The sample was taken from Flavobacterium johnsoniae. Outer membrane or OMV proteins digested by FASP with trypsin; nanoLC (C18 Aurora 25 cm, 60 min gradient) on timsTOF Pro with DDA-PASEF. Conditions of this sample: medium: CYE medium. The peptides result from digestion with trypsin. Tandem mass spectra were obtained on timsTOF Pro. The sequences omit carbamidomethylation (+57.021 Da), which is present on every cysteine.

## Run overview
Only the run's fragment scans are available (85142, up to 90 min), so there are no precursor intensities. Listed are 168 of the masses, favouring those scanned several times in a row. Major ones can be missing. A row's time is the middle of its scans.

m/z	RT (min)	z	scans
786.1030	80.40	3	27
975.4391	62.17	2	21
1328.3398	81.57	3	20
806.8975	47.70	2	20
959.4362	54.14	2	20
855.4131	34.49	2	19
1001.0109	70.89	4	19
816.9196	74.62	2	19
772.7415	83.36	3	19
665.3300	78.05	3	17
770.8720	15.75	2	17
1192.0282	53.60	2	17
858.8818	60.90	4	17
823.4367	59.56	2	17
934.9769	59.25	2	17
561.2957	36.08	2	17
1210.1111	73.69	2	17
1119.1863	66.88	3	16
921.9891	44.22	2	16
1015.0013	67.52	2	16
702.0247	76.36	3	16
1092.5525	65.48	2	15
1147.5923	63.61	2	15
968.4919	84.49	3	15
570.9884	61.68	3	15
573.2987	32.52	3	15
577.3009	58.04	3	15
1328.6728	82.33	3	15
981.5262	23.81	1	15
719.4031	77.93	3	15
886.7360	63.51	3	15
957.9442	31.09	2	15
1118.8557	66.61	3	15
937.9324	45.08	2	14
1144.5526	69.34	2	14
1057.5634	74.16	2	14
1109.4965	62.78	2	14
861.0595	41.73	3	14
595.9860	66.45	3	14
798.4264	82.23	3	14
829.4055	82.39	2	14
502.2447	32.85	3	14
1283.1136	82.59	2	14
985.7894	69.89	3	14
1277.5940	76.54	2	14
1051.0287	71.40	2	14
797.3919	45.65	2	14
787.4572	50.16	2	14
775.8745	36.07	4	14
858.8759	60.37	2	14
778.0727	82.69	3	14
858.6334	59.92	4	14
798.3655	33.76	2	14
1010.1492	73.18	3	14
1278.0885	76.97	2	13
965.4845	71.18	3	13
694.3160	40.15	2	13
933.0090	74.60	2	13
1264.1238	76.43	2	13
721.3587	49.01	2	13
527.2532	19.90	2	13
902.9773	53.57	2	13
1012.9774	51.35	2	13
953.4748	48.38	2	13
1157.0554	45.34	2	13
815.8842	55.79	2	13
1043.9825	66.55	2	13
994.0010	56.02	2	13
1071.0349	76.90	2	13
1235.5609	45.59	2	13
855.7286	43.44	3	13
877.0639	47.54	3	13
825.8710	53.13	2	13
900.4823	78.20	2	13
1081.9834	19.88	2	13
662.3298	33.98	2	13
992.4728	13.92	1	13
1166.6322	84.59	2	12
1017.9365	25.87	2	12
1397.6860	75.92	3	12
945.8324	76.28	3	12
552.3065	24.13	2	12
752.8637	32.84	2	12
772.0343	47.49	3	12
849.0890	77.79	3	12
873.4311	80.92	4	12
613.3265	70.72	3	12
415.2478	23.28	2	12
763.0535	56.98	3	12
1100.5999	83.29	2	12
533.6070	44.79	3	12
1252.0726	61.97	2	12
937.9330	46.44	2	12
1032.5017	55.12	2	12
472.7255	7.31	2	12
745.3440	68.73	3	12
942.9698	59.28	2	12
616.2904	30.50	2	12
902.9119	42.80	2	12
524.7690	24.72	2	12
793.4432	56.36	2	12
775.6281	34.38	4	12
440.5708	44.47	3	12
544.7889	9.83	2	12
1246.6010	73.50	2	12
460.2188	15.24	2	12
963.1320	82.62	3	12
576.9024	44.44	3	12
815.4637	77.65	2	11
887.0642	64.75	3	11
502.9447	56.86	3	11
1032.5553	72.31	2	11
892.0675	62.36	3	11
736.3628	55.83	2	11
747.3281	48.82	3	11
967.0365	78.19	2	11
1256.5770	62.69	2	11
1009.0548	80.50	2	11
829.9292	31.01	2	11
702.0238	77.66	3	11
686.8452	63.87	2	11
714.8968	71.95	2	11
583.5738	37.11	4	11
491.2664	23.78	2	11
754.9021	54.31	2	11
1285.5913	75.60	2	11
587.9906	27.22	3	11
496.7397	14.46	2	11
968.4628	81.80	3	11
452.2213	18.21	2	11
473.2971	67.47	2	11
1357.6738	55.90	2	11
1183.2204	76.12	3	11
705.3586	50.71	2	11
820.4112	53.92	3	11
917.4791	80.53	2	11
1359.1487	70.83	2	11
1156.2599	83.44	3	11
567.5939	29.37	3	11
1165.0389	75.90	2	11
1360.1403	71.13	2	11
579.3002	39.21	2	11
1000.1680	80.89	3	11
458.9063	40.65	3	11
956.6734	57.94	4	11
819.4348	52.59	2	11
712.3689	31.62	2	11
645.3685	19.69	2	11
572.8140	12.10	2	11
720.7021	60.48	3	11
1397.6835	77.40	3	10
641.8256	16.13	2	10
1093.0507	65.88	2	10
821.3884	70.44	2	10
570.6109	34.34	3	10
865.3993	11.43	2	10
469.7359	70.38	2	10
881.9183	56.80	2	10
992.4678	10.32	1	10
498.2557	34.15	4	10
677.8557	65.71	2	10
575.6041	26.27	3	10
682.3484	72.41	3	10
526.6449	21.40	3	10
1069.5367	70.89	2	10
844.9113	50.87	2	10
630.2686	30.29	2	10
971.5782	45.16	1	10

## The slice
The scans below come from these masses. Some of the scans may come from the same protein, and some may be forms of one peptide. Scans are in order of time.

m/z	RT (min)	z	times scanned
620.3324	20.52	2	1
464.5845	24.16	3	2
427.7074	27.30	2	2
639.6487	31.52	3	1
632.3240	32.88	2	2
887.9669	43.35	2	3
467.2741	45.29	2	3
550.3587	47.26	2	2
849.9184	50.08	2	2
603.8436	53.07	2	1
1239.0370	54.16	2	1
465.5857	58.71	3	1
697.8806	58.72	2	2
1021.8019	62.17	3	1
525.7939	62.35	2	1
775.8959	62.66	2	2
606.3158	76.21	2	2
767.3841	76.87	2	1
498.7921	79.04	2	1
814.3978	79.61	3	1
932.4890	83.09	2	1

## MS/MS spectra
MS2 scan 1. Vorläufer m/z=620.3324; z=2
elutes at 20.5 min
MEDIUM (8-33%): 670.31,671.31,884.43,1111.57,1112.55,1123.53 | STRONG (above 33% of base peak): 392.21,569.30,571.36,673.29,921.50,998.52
Potential peptides:
#1 KNITIYDTSGK (0.90)
What each peak is:
  392.21 y4
  670.31 y6
  884.43 y8
  1111.57 y10

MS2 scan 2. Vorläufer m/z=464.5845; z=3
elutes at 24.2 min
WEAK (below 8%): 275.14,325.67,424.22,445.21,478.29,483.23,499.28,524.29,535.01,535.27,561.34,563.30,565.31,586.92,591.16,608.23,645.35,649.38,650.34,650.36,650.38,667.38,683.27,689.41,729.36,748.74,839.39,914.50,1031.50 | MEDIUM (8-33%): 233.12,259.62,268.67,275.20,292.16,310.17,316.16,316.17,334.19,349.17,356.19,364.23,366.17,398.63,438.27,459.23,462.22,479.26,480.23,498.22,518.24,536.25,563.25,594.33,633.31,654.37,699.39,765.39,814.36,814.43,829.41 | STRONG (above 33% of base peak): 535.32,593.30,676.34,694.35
Potential peptides:
#1 IHLDNTYPYKK (0.98)
What each peak is:
  364.23 b3
  366.17 int HLD
  438.27 y3
  479.26 b4
  535.32 y4
  565.31 a5
  593.30 b5
  676.34 b6-18
  694.35 b6
  839.39 b7-18

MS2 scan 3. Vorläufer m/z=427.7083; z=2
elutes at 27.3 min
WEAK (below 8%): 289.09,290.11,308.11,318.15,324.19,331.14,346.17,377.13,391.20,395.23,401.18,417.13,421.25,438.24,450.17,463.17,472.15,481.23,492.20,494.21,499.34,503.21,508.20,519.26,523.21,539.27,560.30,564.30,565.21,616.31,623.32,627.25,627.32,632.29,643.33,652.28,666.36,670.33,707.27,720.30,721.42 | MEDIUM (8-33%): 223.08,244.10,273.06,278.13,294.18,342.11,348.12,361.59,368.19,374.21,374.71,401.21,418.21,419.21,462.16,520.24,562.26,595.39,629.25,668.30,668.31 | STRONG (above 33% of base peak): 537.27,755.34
Potential peptides:
#1 VSMENFK (0.98)
What each peak is:
  294.18 y2
  318.15 b3
  391.20 y3-17
  519.26 y4-18
  520.24 y4-17
  537.27 y4
  668.31 y5
  755.34 y6

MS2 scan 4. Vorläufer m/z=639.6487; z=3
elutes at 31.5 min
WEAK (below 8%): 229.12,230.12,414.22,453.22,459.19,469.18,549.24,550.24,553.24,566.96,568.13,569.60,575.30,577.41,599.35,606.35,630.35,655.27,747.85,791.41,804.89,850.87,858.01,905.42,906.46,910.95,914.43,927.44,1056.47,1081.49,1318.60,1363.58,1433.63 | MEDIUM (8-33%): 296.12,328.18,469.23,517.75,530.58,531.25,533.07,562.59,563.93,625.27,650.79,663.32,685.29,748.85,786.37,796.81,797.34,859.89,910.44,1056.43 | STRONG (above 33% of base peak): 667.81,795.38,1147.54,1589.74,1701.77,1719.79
Potential peptides:
#1 VVEPSAWNENKPNNYR (0.90)
What each peak is:
  229.12 int VE
  328.18 b3
  517.75 y8^2+
  530.58 y13^3+
  549.24 y4-17
  663.32 y5
  667.81 y10^2+
  685.29 int PSAWNE
  786.37 y13-18^2+
  791.41 y6
  795.38 y13^2+
  859.89 y14^2+
  1589.74 y13
  1701.77 y14-17

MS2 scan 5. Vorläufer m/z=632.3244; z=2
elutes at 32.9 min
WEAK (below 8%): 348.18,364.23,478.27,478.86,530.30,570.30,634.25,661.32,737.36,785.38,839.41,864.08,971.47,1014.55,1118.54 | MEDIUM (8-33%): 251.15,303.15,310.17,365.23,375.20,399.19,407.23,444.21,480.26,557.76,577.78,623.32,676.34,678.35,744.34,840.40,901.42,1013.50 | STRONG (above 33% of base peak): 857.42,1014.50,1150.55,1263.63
Against scan 2, this peptide measures about 128.10 Da lighter. Shared peaks include that scan's b3. Moved by the same mass: scan 2's y3 to 310.17 (y2 here), y4 to 407.23 (y3 here).
Potential peptides:
#1 IHLDNTYPYK (0.99)
What each peak is:
  251.15 b2
  310.17 y2
  364.23 b3
  407.23 y3
  444.21 int LDNT
  570.30 y4
  623.32 p-18^2+
  676.34 b6-18
  785.38 y6
  839.41 b7-18
  840.40 b7-17
  857.42 b7
  1013.50 y8
  1014.50 y8 isotope
  1150.55 y9
  1263.63 p

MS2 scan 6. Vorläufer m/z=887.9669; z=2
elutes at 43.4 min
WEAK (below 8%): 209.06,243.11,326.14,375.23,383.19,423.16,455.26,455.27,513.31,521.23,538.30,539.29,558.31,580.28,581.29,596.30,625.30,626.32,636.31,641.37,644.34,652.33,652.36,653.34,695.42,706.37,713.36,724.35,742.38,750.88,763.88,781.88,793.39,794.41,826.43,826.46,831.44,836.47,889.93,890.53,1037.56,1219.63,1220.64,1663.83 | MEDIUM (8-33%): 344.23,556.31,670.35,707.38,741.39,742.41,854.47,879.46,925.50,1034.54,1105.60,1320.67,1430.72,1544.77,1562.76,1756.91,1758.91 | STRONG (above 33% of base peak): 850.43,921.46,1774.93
Potential peptides:
#1 IVNQTNALAGSTTESLR (0.99)
What each peak is:
  243.11 int NQ
  375.23 y3
  455.26 b4
  538.30 b5-18
  539.29 b5-17
  556.31 b5
  652.33 b6-18
  653.34 b6-17
  670.35 b6
  706.37 y6
  724.35 b7-17
  741.39 b7
  781.88 y15^2+
  793.39 y7
  831.44 y16^2+
  836.47 b8-18
  850.43 y8
  854.47 b8
  879.46 p-17^2+
  921.46 y9
  925.50 b9
  1034.54 y10
  1105.60 y11
  1219.63 y12
  1220.64 y12 isotope
  1320.67 y13
  1430.72 y14-18
  1544.77 y15-18
  1562.76 y15
  1774.93 p

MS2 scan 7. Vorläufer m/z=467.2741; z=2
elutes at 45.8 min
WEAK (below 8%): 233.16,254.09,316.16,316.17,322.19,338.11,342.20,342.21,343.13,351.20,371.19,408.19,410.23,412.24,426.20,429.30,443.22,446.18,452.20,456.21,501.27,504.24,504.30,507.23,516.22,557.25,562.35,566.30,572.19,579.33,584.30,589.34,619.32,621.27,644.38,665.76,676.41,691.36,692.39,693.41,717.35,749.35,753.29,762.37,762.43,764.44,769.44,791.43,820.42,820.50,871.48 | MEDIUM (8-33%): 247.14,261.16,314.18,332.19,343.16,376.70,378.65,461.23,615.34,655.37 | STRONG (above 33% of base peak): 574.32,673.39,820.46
Potential peptides:
#1 IFVLEQGK (0.98)
What each peak is:
  233.16 a2
  247.14 int FV
  261.16 b2
  314.18 y3-18
  332.19 y3
  342.20 int VLE
  342.21 b3-18
  371.19 int LEQ
  443.22 y4-18
  461.23 y4
  574.32 y5
  655.37 y6-18
  673.39 y6
  820.46 y7

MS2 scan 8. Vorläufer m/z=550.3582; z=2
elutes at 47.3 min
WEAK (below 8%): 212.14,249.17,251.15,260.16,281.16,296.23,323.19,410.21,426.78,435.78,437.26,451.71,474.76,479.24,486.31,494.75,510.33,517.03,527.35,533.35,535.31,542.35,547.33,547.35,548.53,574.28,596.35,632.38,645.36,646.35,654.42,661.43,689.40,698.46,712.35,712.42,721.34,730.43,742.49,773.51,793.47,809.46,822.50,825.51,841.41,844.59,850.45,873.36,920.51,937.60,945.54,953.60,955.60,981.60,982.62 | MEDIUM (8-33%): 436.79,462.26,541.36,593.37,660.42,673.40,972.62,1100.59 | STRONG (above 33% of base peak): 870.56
Potential peptides:
#1 KTPIITSVLK (0.99)
What each peak is:
  212.14 b2-18
  426.78 y8-18^2+
  435.78 y8^2+
  486.31 y9^2+
  541.36 p-18^2+
  547.35 y5
  654.42 b6
  773.51 y7
  822.50 b8-18
  870.56 y8
  953.60 b9

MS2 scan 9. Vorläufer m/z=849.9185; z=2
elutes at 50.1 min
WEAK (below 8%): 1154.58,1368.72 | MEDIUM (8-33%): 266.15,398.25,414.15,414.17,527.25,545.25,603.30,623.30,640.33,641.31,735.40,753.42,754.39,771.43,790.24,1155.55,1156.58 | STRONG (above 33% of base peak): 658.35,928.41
Potential peptides:
#1 NESTIIIPNDPTN[Deamidated]GGR (0.75)
#2 NESTIIIPN[Deamidated]DPTNGGR (0.15)
These differ only in where the modification sits.
What each peak is under the best match:
  414.15 b4-18
  527.25 b5-18
  545.25 b5
  640.33 b6-18
  641.31 b6-17
  658.35 b6
  753.42 b7-18
  754.39 b7-17
  771.43 b7
  928.41 y9
  1154.58 y11
  1368.72 y13

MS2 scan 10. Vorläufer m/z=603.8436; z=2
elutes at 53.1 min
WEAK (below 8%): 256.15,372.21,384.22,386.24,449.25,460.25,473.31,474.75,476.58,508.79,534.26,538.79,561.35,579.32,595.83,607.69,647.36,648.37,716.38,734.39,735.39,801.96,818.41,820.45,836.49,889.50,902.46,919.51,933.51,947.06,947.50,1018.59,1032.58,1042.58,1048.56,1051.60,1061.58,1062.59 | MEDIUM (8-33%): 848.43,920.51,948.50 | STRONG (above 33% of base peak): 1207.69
Potential peptides:
#1 RVDYLSNVLK (0.99)
What each peak is:
  473.31 y4
  534.26 b4
  647.36 b5
  716.38 b6-18
  734.39 b6
  836.49 y7
  848.43 b7
  919.51 a8
  933.51 y8-18
  947.50 b8
  1032.58 y9-18
  1042.58 b9-18

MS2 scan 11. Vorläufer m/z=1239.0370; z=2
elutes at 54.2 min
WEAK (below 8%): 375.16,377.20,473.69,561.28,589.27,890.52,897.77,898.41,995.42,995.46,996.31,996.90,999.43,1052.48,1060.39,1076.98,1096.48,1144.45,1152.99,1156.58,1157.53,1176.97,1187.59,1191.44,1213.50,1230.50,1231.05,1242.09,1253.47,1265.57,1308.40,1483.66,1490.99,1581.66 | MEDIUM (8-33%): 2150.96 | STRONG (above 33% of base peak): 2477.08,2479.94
Potential peptides:
#1 YYPYNPVSDNPATPNYDETEK (0.90)
What each peak is:
  377.20 y3
  995.42 y8
  1096.48 y9
  1157.53 y20^2+
  1213.50 b10
  2150.96 y19
  2477.08 p

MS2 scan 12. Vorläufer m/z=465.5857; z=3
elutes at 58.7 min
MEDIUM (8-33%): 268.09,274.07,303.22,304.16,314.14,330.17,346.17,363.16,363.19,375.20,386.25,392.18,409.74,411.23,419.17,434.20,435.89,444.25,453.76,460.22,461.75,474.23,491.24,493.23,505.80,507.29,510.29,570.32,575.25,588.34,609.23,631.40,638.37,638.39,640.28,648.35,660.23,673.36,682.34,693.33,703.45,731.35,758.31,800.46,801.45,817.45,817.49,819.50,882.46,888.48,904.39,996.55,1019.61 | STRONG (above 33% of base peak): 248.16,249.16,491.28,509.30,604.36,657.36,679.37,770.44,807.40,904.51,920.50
Potential peptides:
#1 VDYLSNVLKDTK (0.90)
What each peak is:
  248.16 y2
  363.19 y3
  392.18 int DYL
  444.25 y8-17^2+
  491.24 b4
  491.28 y4
  509.30 y9^2+
  604.36 y5
  648.35 y11^2+
  703.45 y6
  800.46 y7-17
  817.49 y7
  904.51 y8

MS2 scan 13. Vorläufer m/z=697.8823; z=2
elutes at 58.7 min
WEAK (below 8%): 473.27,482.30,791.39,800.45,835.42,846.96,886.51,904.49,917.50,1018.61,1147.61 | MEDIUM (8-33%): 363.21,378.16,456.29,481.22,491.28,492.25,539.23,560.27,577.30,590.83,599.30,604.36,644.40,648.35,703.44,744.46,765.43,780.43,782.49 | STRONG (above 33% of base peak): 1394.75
Same neutral mass as scan 12, at another charge and at about the same time. Shared peaks include that scan's y4, y5, y6 and y11^2+.
Potential peptides:
#1 VDYLSNVLKDTK (0.99)
What each peak is:
  378.16 b3
  473.27 y4-18
  491.28 y4
  560.27 b5-18
  590.83 y10^2+
  604.36 y5
  648.35 y11^2+
  703.44 y6
  791.39 b7
  800.45 y7-17
  886.51 y8-18
  904.49 b8
  1147.61 b10
  1394.75 p

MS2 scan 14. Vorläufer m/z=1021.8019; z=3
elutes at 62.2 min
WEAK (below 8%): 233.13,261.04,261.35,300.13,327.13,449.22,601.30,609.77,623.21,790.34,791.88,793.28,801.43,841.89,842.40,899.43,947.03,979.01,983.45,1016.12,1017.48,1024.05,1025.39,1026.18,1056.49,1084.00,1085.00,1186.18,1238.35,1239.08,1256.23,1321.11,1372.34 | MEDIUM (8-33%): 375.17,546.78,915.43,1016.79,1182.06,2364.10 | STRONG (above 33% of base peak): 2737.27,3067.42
Potential peptides:
#1 YYPYNPVSDNPATPNYDETEKYGIPR (0.60)
What each peak is:
  327.13 b2
  375.17 int PYN
  546.78 y9^2+
  841.89 y14^2+
  1016.12 p-17^3+
  1084.00 y19^2+
  1182.06 y21^2+
  1239.08 y22^2+
  2737.27 y24

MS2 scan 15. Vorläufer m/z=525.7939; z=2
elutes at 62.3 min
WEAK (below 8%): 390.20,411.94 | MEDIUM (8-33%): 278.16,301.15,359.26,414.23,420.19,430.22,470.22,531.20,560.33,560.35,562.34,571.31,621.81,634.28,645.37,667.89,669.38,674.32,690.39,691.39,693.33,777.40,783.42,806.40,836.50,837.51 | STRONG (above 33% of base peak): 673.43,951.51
Potential peptides:
#1 VDYLSNVLK (0.99)
What each peak is:
  301.15 int SNV
  359.26 y3
  560.35 y5
  673.43 y6
  674.32 b6-18
  836.50 y7
  951.51 y8

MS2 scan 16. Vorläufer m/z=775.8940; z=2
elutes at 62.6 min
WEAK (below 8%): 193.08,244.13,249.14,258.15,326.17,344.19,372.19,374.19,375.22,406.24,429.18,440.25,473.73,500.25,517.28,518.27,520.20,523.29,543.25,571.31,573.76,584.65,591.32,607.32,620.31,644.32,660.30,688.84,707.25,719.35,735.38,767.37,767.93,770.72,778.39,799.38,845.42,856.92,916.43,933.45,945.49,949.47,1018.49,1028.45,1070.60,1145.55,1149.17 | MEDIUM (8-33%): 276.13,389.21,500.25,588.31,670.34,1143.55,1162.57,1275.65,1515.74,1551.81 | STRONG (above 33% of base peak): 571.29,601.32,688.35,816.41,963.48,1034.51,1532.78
Potential peptides:
#1 QFLQAFQSPEVEK (0.99)
What each peak is:
  258.15 y2-18
  276.13 b2
  326.17 int PEV
  372.19 b3-17
  375.22 y3
  389.21 b3
  473.73 y8-17^2+
  500.25 b4-17
  517.28 b4
  571.29 b5-17
  588.31 b5
  601.32 y5
  670.34 y6-18
  688.35 y6
  735.38 b6
  767.37 p-17^2+
  799.38 y7-17
  816.41 y7
  845.42 b7-18
  933.45 b8-17
  945.49 y8-18
  963.48 y8
  1034.51 y9
  1145.55 y10-17
  1162.57 y10
  1275.65 b11

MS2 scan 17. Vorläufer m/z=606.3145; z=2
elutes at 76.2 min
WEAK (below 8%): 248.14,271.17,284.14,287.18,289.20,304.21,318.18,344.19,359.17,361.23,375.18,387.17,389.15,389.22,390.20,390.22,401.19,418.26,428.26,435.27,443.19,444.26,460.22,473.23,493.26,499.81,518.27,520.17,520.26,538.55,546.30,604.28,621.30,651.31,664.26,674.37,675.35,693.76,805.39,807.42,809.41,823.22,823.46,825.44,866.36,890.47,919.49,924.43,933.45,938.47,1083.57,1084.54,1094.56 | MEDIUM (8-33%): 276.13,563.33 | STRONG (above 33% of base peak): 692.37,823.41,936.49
Potential peptides:
#1 GAFIMEQFLR (0.99)
What each peak is:
  248.14 a3
  271.17 y2-17
  276.13 b3
  389.15 int MEQ
  389.22 b4
  435.27 y3
  520.26 b5
  546.30 y4-17
  563.33 y4
  675.35 y5-17
  692.37 y5
  823.41 y6
  924.43 b8
  936.49 y7
  1083.57 y8

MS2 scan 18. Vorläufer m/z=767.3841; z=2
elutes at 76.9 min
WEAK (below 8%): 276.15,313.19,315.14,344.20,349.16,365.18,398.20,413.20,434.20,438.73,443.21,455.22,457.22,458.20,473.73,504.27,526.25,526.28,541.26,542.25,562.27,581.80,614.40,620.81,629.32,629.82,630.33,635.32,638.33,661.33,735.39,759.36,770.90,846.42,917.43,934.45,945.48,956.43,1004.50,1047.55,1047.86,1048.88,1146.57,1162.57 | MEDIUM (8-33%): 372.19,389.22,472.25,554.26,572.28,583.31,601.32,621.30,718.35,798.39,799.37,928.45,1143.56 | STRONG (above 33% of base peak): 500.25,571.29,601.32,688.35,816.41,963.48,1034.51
Relative to scan 16, the neutral mass is about 17.02 Da lighter. Shared peaks include that scan's y5, y6, y7, y8, y9 and y10. Shifted by that mass: scan 16's b3 to 372.19, b4 to 500.25, b5 to 571.29, b6 to 718.35.
Potential peptides:
#1 [Gln->pyro-Glu]-QFLQAFQSPEVEK (0.99)
What each peak is:
  276.15 y2
  313.19 int LQA
  344.20 a3
  372.19 b3
  389.22 int FLQ
  413.20 int SPEV
  434.20 int AFQS
  472.25 a4
  473.73 y8-17^2+
  500.25 b4
  504.27 y4
  554.26 b5-17
  571.29 b5
  581.80 y10^2+
  583.31 y5-18
  601.32 y5
  629.32 y11-18^2+
  629.82 y11-17^2+
  630.33 y11-17^2+ isotope
  638.33 y11^2+
  688.35 y6
  718.35 b6
  798.39 y7-18
  799.37 y7-17
  816.41 y7
  846.42 b7
  945.48 y8-18
  963.48 y8
  1034.51 y9
  1162.57 y10

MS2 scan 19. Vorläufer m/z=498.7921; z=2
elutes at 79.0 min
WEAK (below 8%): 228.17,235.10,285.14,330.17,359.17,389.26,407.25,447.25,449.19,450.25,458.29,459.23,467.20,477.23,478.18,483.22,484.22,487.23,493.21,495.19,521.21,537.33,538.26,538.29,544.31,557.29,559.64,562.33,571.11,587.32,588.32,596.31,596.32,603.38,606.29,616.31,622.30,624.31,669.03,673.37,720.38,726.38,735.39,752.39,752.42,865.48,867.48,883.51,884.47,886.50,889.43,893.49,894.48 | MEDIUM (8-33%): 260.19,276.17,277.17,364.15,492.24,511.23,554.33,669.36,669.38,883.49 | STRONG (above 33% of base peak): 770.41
Potential peptides:
#1 ILTDFFKL (0.99)
What each peak is:
  260.19 y2
  276.17 int FK
  330.17 int LTD
  364.15 int TDF
  477.23 int LTDF
  538.26 int DFFK
  554.33 y4
  669.36 y5
  752.39 y6-18
  770.41 y6
  865.48 b7
  883.49 y7

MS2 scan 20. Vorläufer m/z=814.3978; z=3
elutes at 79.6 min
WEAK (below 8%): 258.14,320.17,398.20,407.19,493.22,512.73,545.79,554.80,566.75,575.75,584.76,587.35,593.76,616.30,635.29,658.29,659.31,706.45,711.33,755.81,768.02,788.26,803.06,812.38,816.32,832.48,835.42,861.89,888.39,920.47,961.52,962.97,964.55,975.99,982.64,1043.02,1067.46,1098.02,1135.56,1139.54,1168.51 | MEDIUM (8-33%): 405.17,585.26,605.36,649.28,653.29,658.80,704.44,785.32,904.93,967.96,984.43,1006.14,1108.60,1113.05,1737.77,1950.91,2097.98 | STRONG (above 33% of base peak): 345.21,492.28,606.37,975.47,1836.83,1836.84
Potential peptides:
#1 TDTEAEHLSTTFFEQVLFPTK (0.99)
What each peak is:
  345.21 y3
  405.17 int FEQ
  492.28 y4
  545.79 y9-18^2+
  554.80 y9^2+
  584.76 b11-18^2+
  587.35 y5-18
  593.76 b11^2+
  605.36 y5
  658.29 b12-18^2+
  658.80 b12-18^2+ isotope
  704.44 y6
  832.48 y7
  961.52 y8
  975.47 b17^2+
  984.43 b9
  1067.46 b10-18
  1108.60 y9
  1113.05 y19^2+
  1139.54 b20-17^2+
  1168.51 b11-18
  1737.77 b15
  1836.83 b16

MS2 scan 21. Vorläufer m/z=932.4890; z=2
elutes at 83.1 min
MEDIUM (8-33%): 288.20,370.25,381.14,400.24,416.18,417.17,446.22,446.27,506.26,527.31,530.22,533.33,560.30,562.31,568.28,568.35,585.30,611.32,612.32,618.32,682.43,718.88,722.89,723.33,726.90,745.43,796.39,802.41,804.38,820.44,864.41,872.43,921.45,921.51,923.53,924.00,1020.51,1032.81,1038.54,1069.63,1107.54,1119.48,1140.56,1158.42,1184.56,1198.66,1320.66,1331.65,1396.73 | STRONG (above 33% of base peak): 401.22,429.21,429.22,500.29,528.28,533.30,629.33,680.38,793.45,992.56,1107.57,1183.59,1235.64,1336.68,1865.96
Potential peptides:
#1 [Gln->pyro-Glu]-QLGFVTQDAQLFSGTIR (0.99)
What each peak is:
  288.20 y2
  401.22 a4
  416.18 int TQDA
  429.21 b4
  446.27 y4
  500.29 a5
  528.28 b5
  533.30 y5
  611.32 b6-18
  618.32 y11^2+
  629.33 b6
  680.38 y6
  793.45 y7
  820.44 y15^2+
  872.43 b8
  921.51 y8
  992.56 y9
  1107.57 y10
  1235.64 y11
  1331.65 b12
  1336.68 y12

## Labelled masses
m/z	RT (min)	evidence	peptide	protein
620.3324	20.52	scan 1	KNITIYDTSGK	Peptidoglycan-binding domain 1 protein (A5FJ17)
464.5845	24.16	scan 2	IHLDNTYPYKK	Hypothetical lipoprotein (A5FNX9)
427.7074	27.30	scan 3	VSMENFK	ATP-binding cassette, subfamily B (A0A1M5UCF9)
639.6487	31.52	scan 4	VVEPSAWNENKPNNYR	Peptidoglycan-binding domain 1 protein (A5FJ17)
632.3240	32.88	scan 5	IHLDNTYPYK	Hypothetical lipoprotein (A5FNX9)
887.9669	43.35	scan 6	IVNQTNALAGSTTESLR	ATP-binding cassette, subfamily B (A0A1M5UCF9)
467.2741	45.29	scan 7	IFVLEQGK	ATP-binding cassette, subfamily B (A0A1M5UCF9)
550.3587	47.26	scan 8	KTPIITSVLK	Peptidoglycan-binding domain 1 protein (A5FJ17)
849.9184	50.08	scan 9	NESTIIIPNDPTN[Deamidated]GGR (site uncertain)	Lipoprotein (A0A1M5VLB3)
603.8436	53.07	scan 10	RVDYLSNVLK	ribonucleoside-diphosphate reductase (A5FCJ5)
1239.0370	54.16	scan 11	YYPYNPVSDNPATPNYDETEK	Hypothetical lipoprotein (A5FNX9)
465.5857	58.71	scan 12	VDYLSNVLKDTK	ribonucleoside-diphosphate reductase (A5FCJ5)
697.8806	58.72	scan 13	VDYLSNVLKDTK	ribonucleoside-diphosphate reductase (A5FCJ5)
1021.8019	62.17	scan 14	YYPYNPVSDNPATPNYDETEKYGIPR (uncertain)	Hypothetical lipoprotein (A5FNX9), if the peptide is right
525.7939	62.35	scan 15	VDYLSNVLK	ribonucleoside-diphosphate reductase (A5FCJ5)
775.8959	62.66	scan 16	QFLQAFQSPEVEK	Lipoprotein (A0A1M5VLB3)
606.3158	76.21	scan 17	GAFIMEQFLR	Metal dependent phosphohydrolase (A5FBE2)
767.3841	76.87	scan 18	[Gln->pyro-Glu]-QFLQAFQSPEVEK	Lipoprotein (A0A1M5VLB3)
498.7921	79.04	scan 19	ILTDFFKL	Acetylornithine deacetylase (A0A1M5MGL9)
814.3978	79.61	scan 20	TDTEAEHLSTTFFEQVLFPTK	Hypothetical lipoprotein (A5FNX9)
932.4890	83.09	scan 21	[Gln->pyro-Glu]-QLGFVTQDAQLFSGTIR	ATP-binding cassette, subfamily B (A0A1M5UCF9)

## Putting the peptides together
- Scans 1, 4 and 8: 3 peptides of Peptidoglycan-binding domain 1 protein (Fjoh_1767, A5FJ17). These scans cover residues 334-343 and 376-402 of its 526 residues.
- Scans 2, 5, 11 and 20: 4 peptides of Hypothetical lipoprotein (Fjoh_0050, A5FNX9). These scans cover residues 143-163, 318-338 and 377-387 of its 388 residues. Scan 14 may belong here too.
- Scans 3, 6, 7 and 21: 4 peptides of ATP-binding cassette, subfamily B (SAMN05444388_11398, A0A1M5UCF9). These scans cover residues 193-209, 310-316, 415-431 and 545-552 of its 581 residues.
- Scans 9, 16 and 18: 2 peptides of Lipoprotein (SAMN05444388_11834, A0A1M5VLB3). These scans cover residues 128-143 and 244-256 of its 270 residues.
- Scans 10, 12, 13 and 15: 3 peptides of ribonucleoside-diphosphate reductase (Fjoh_4066, A5FCJ5). These scans cover residues 129-141 of its 324 residues.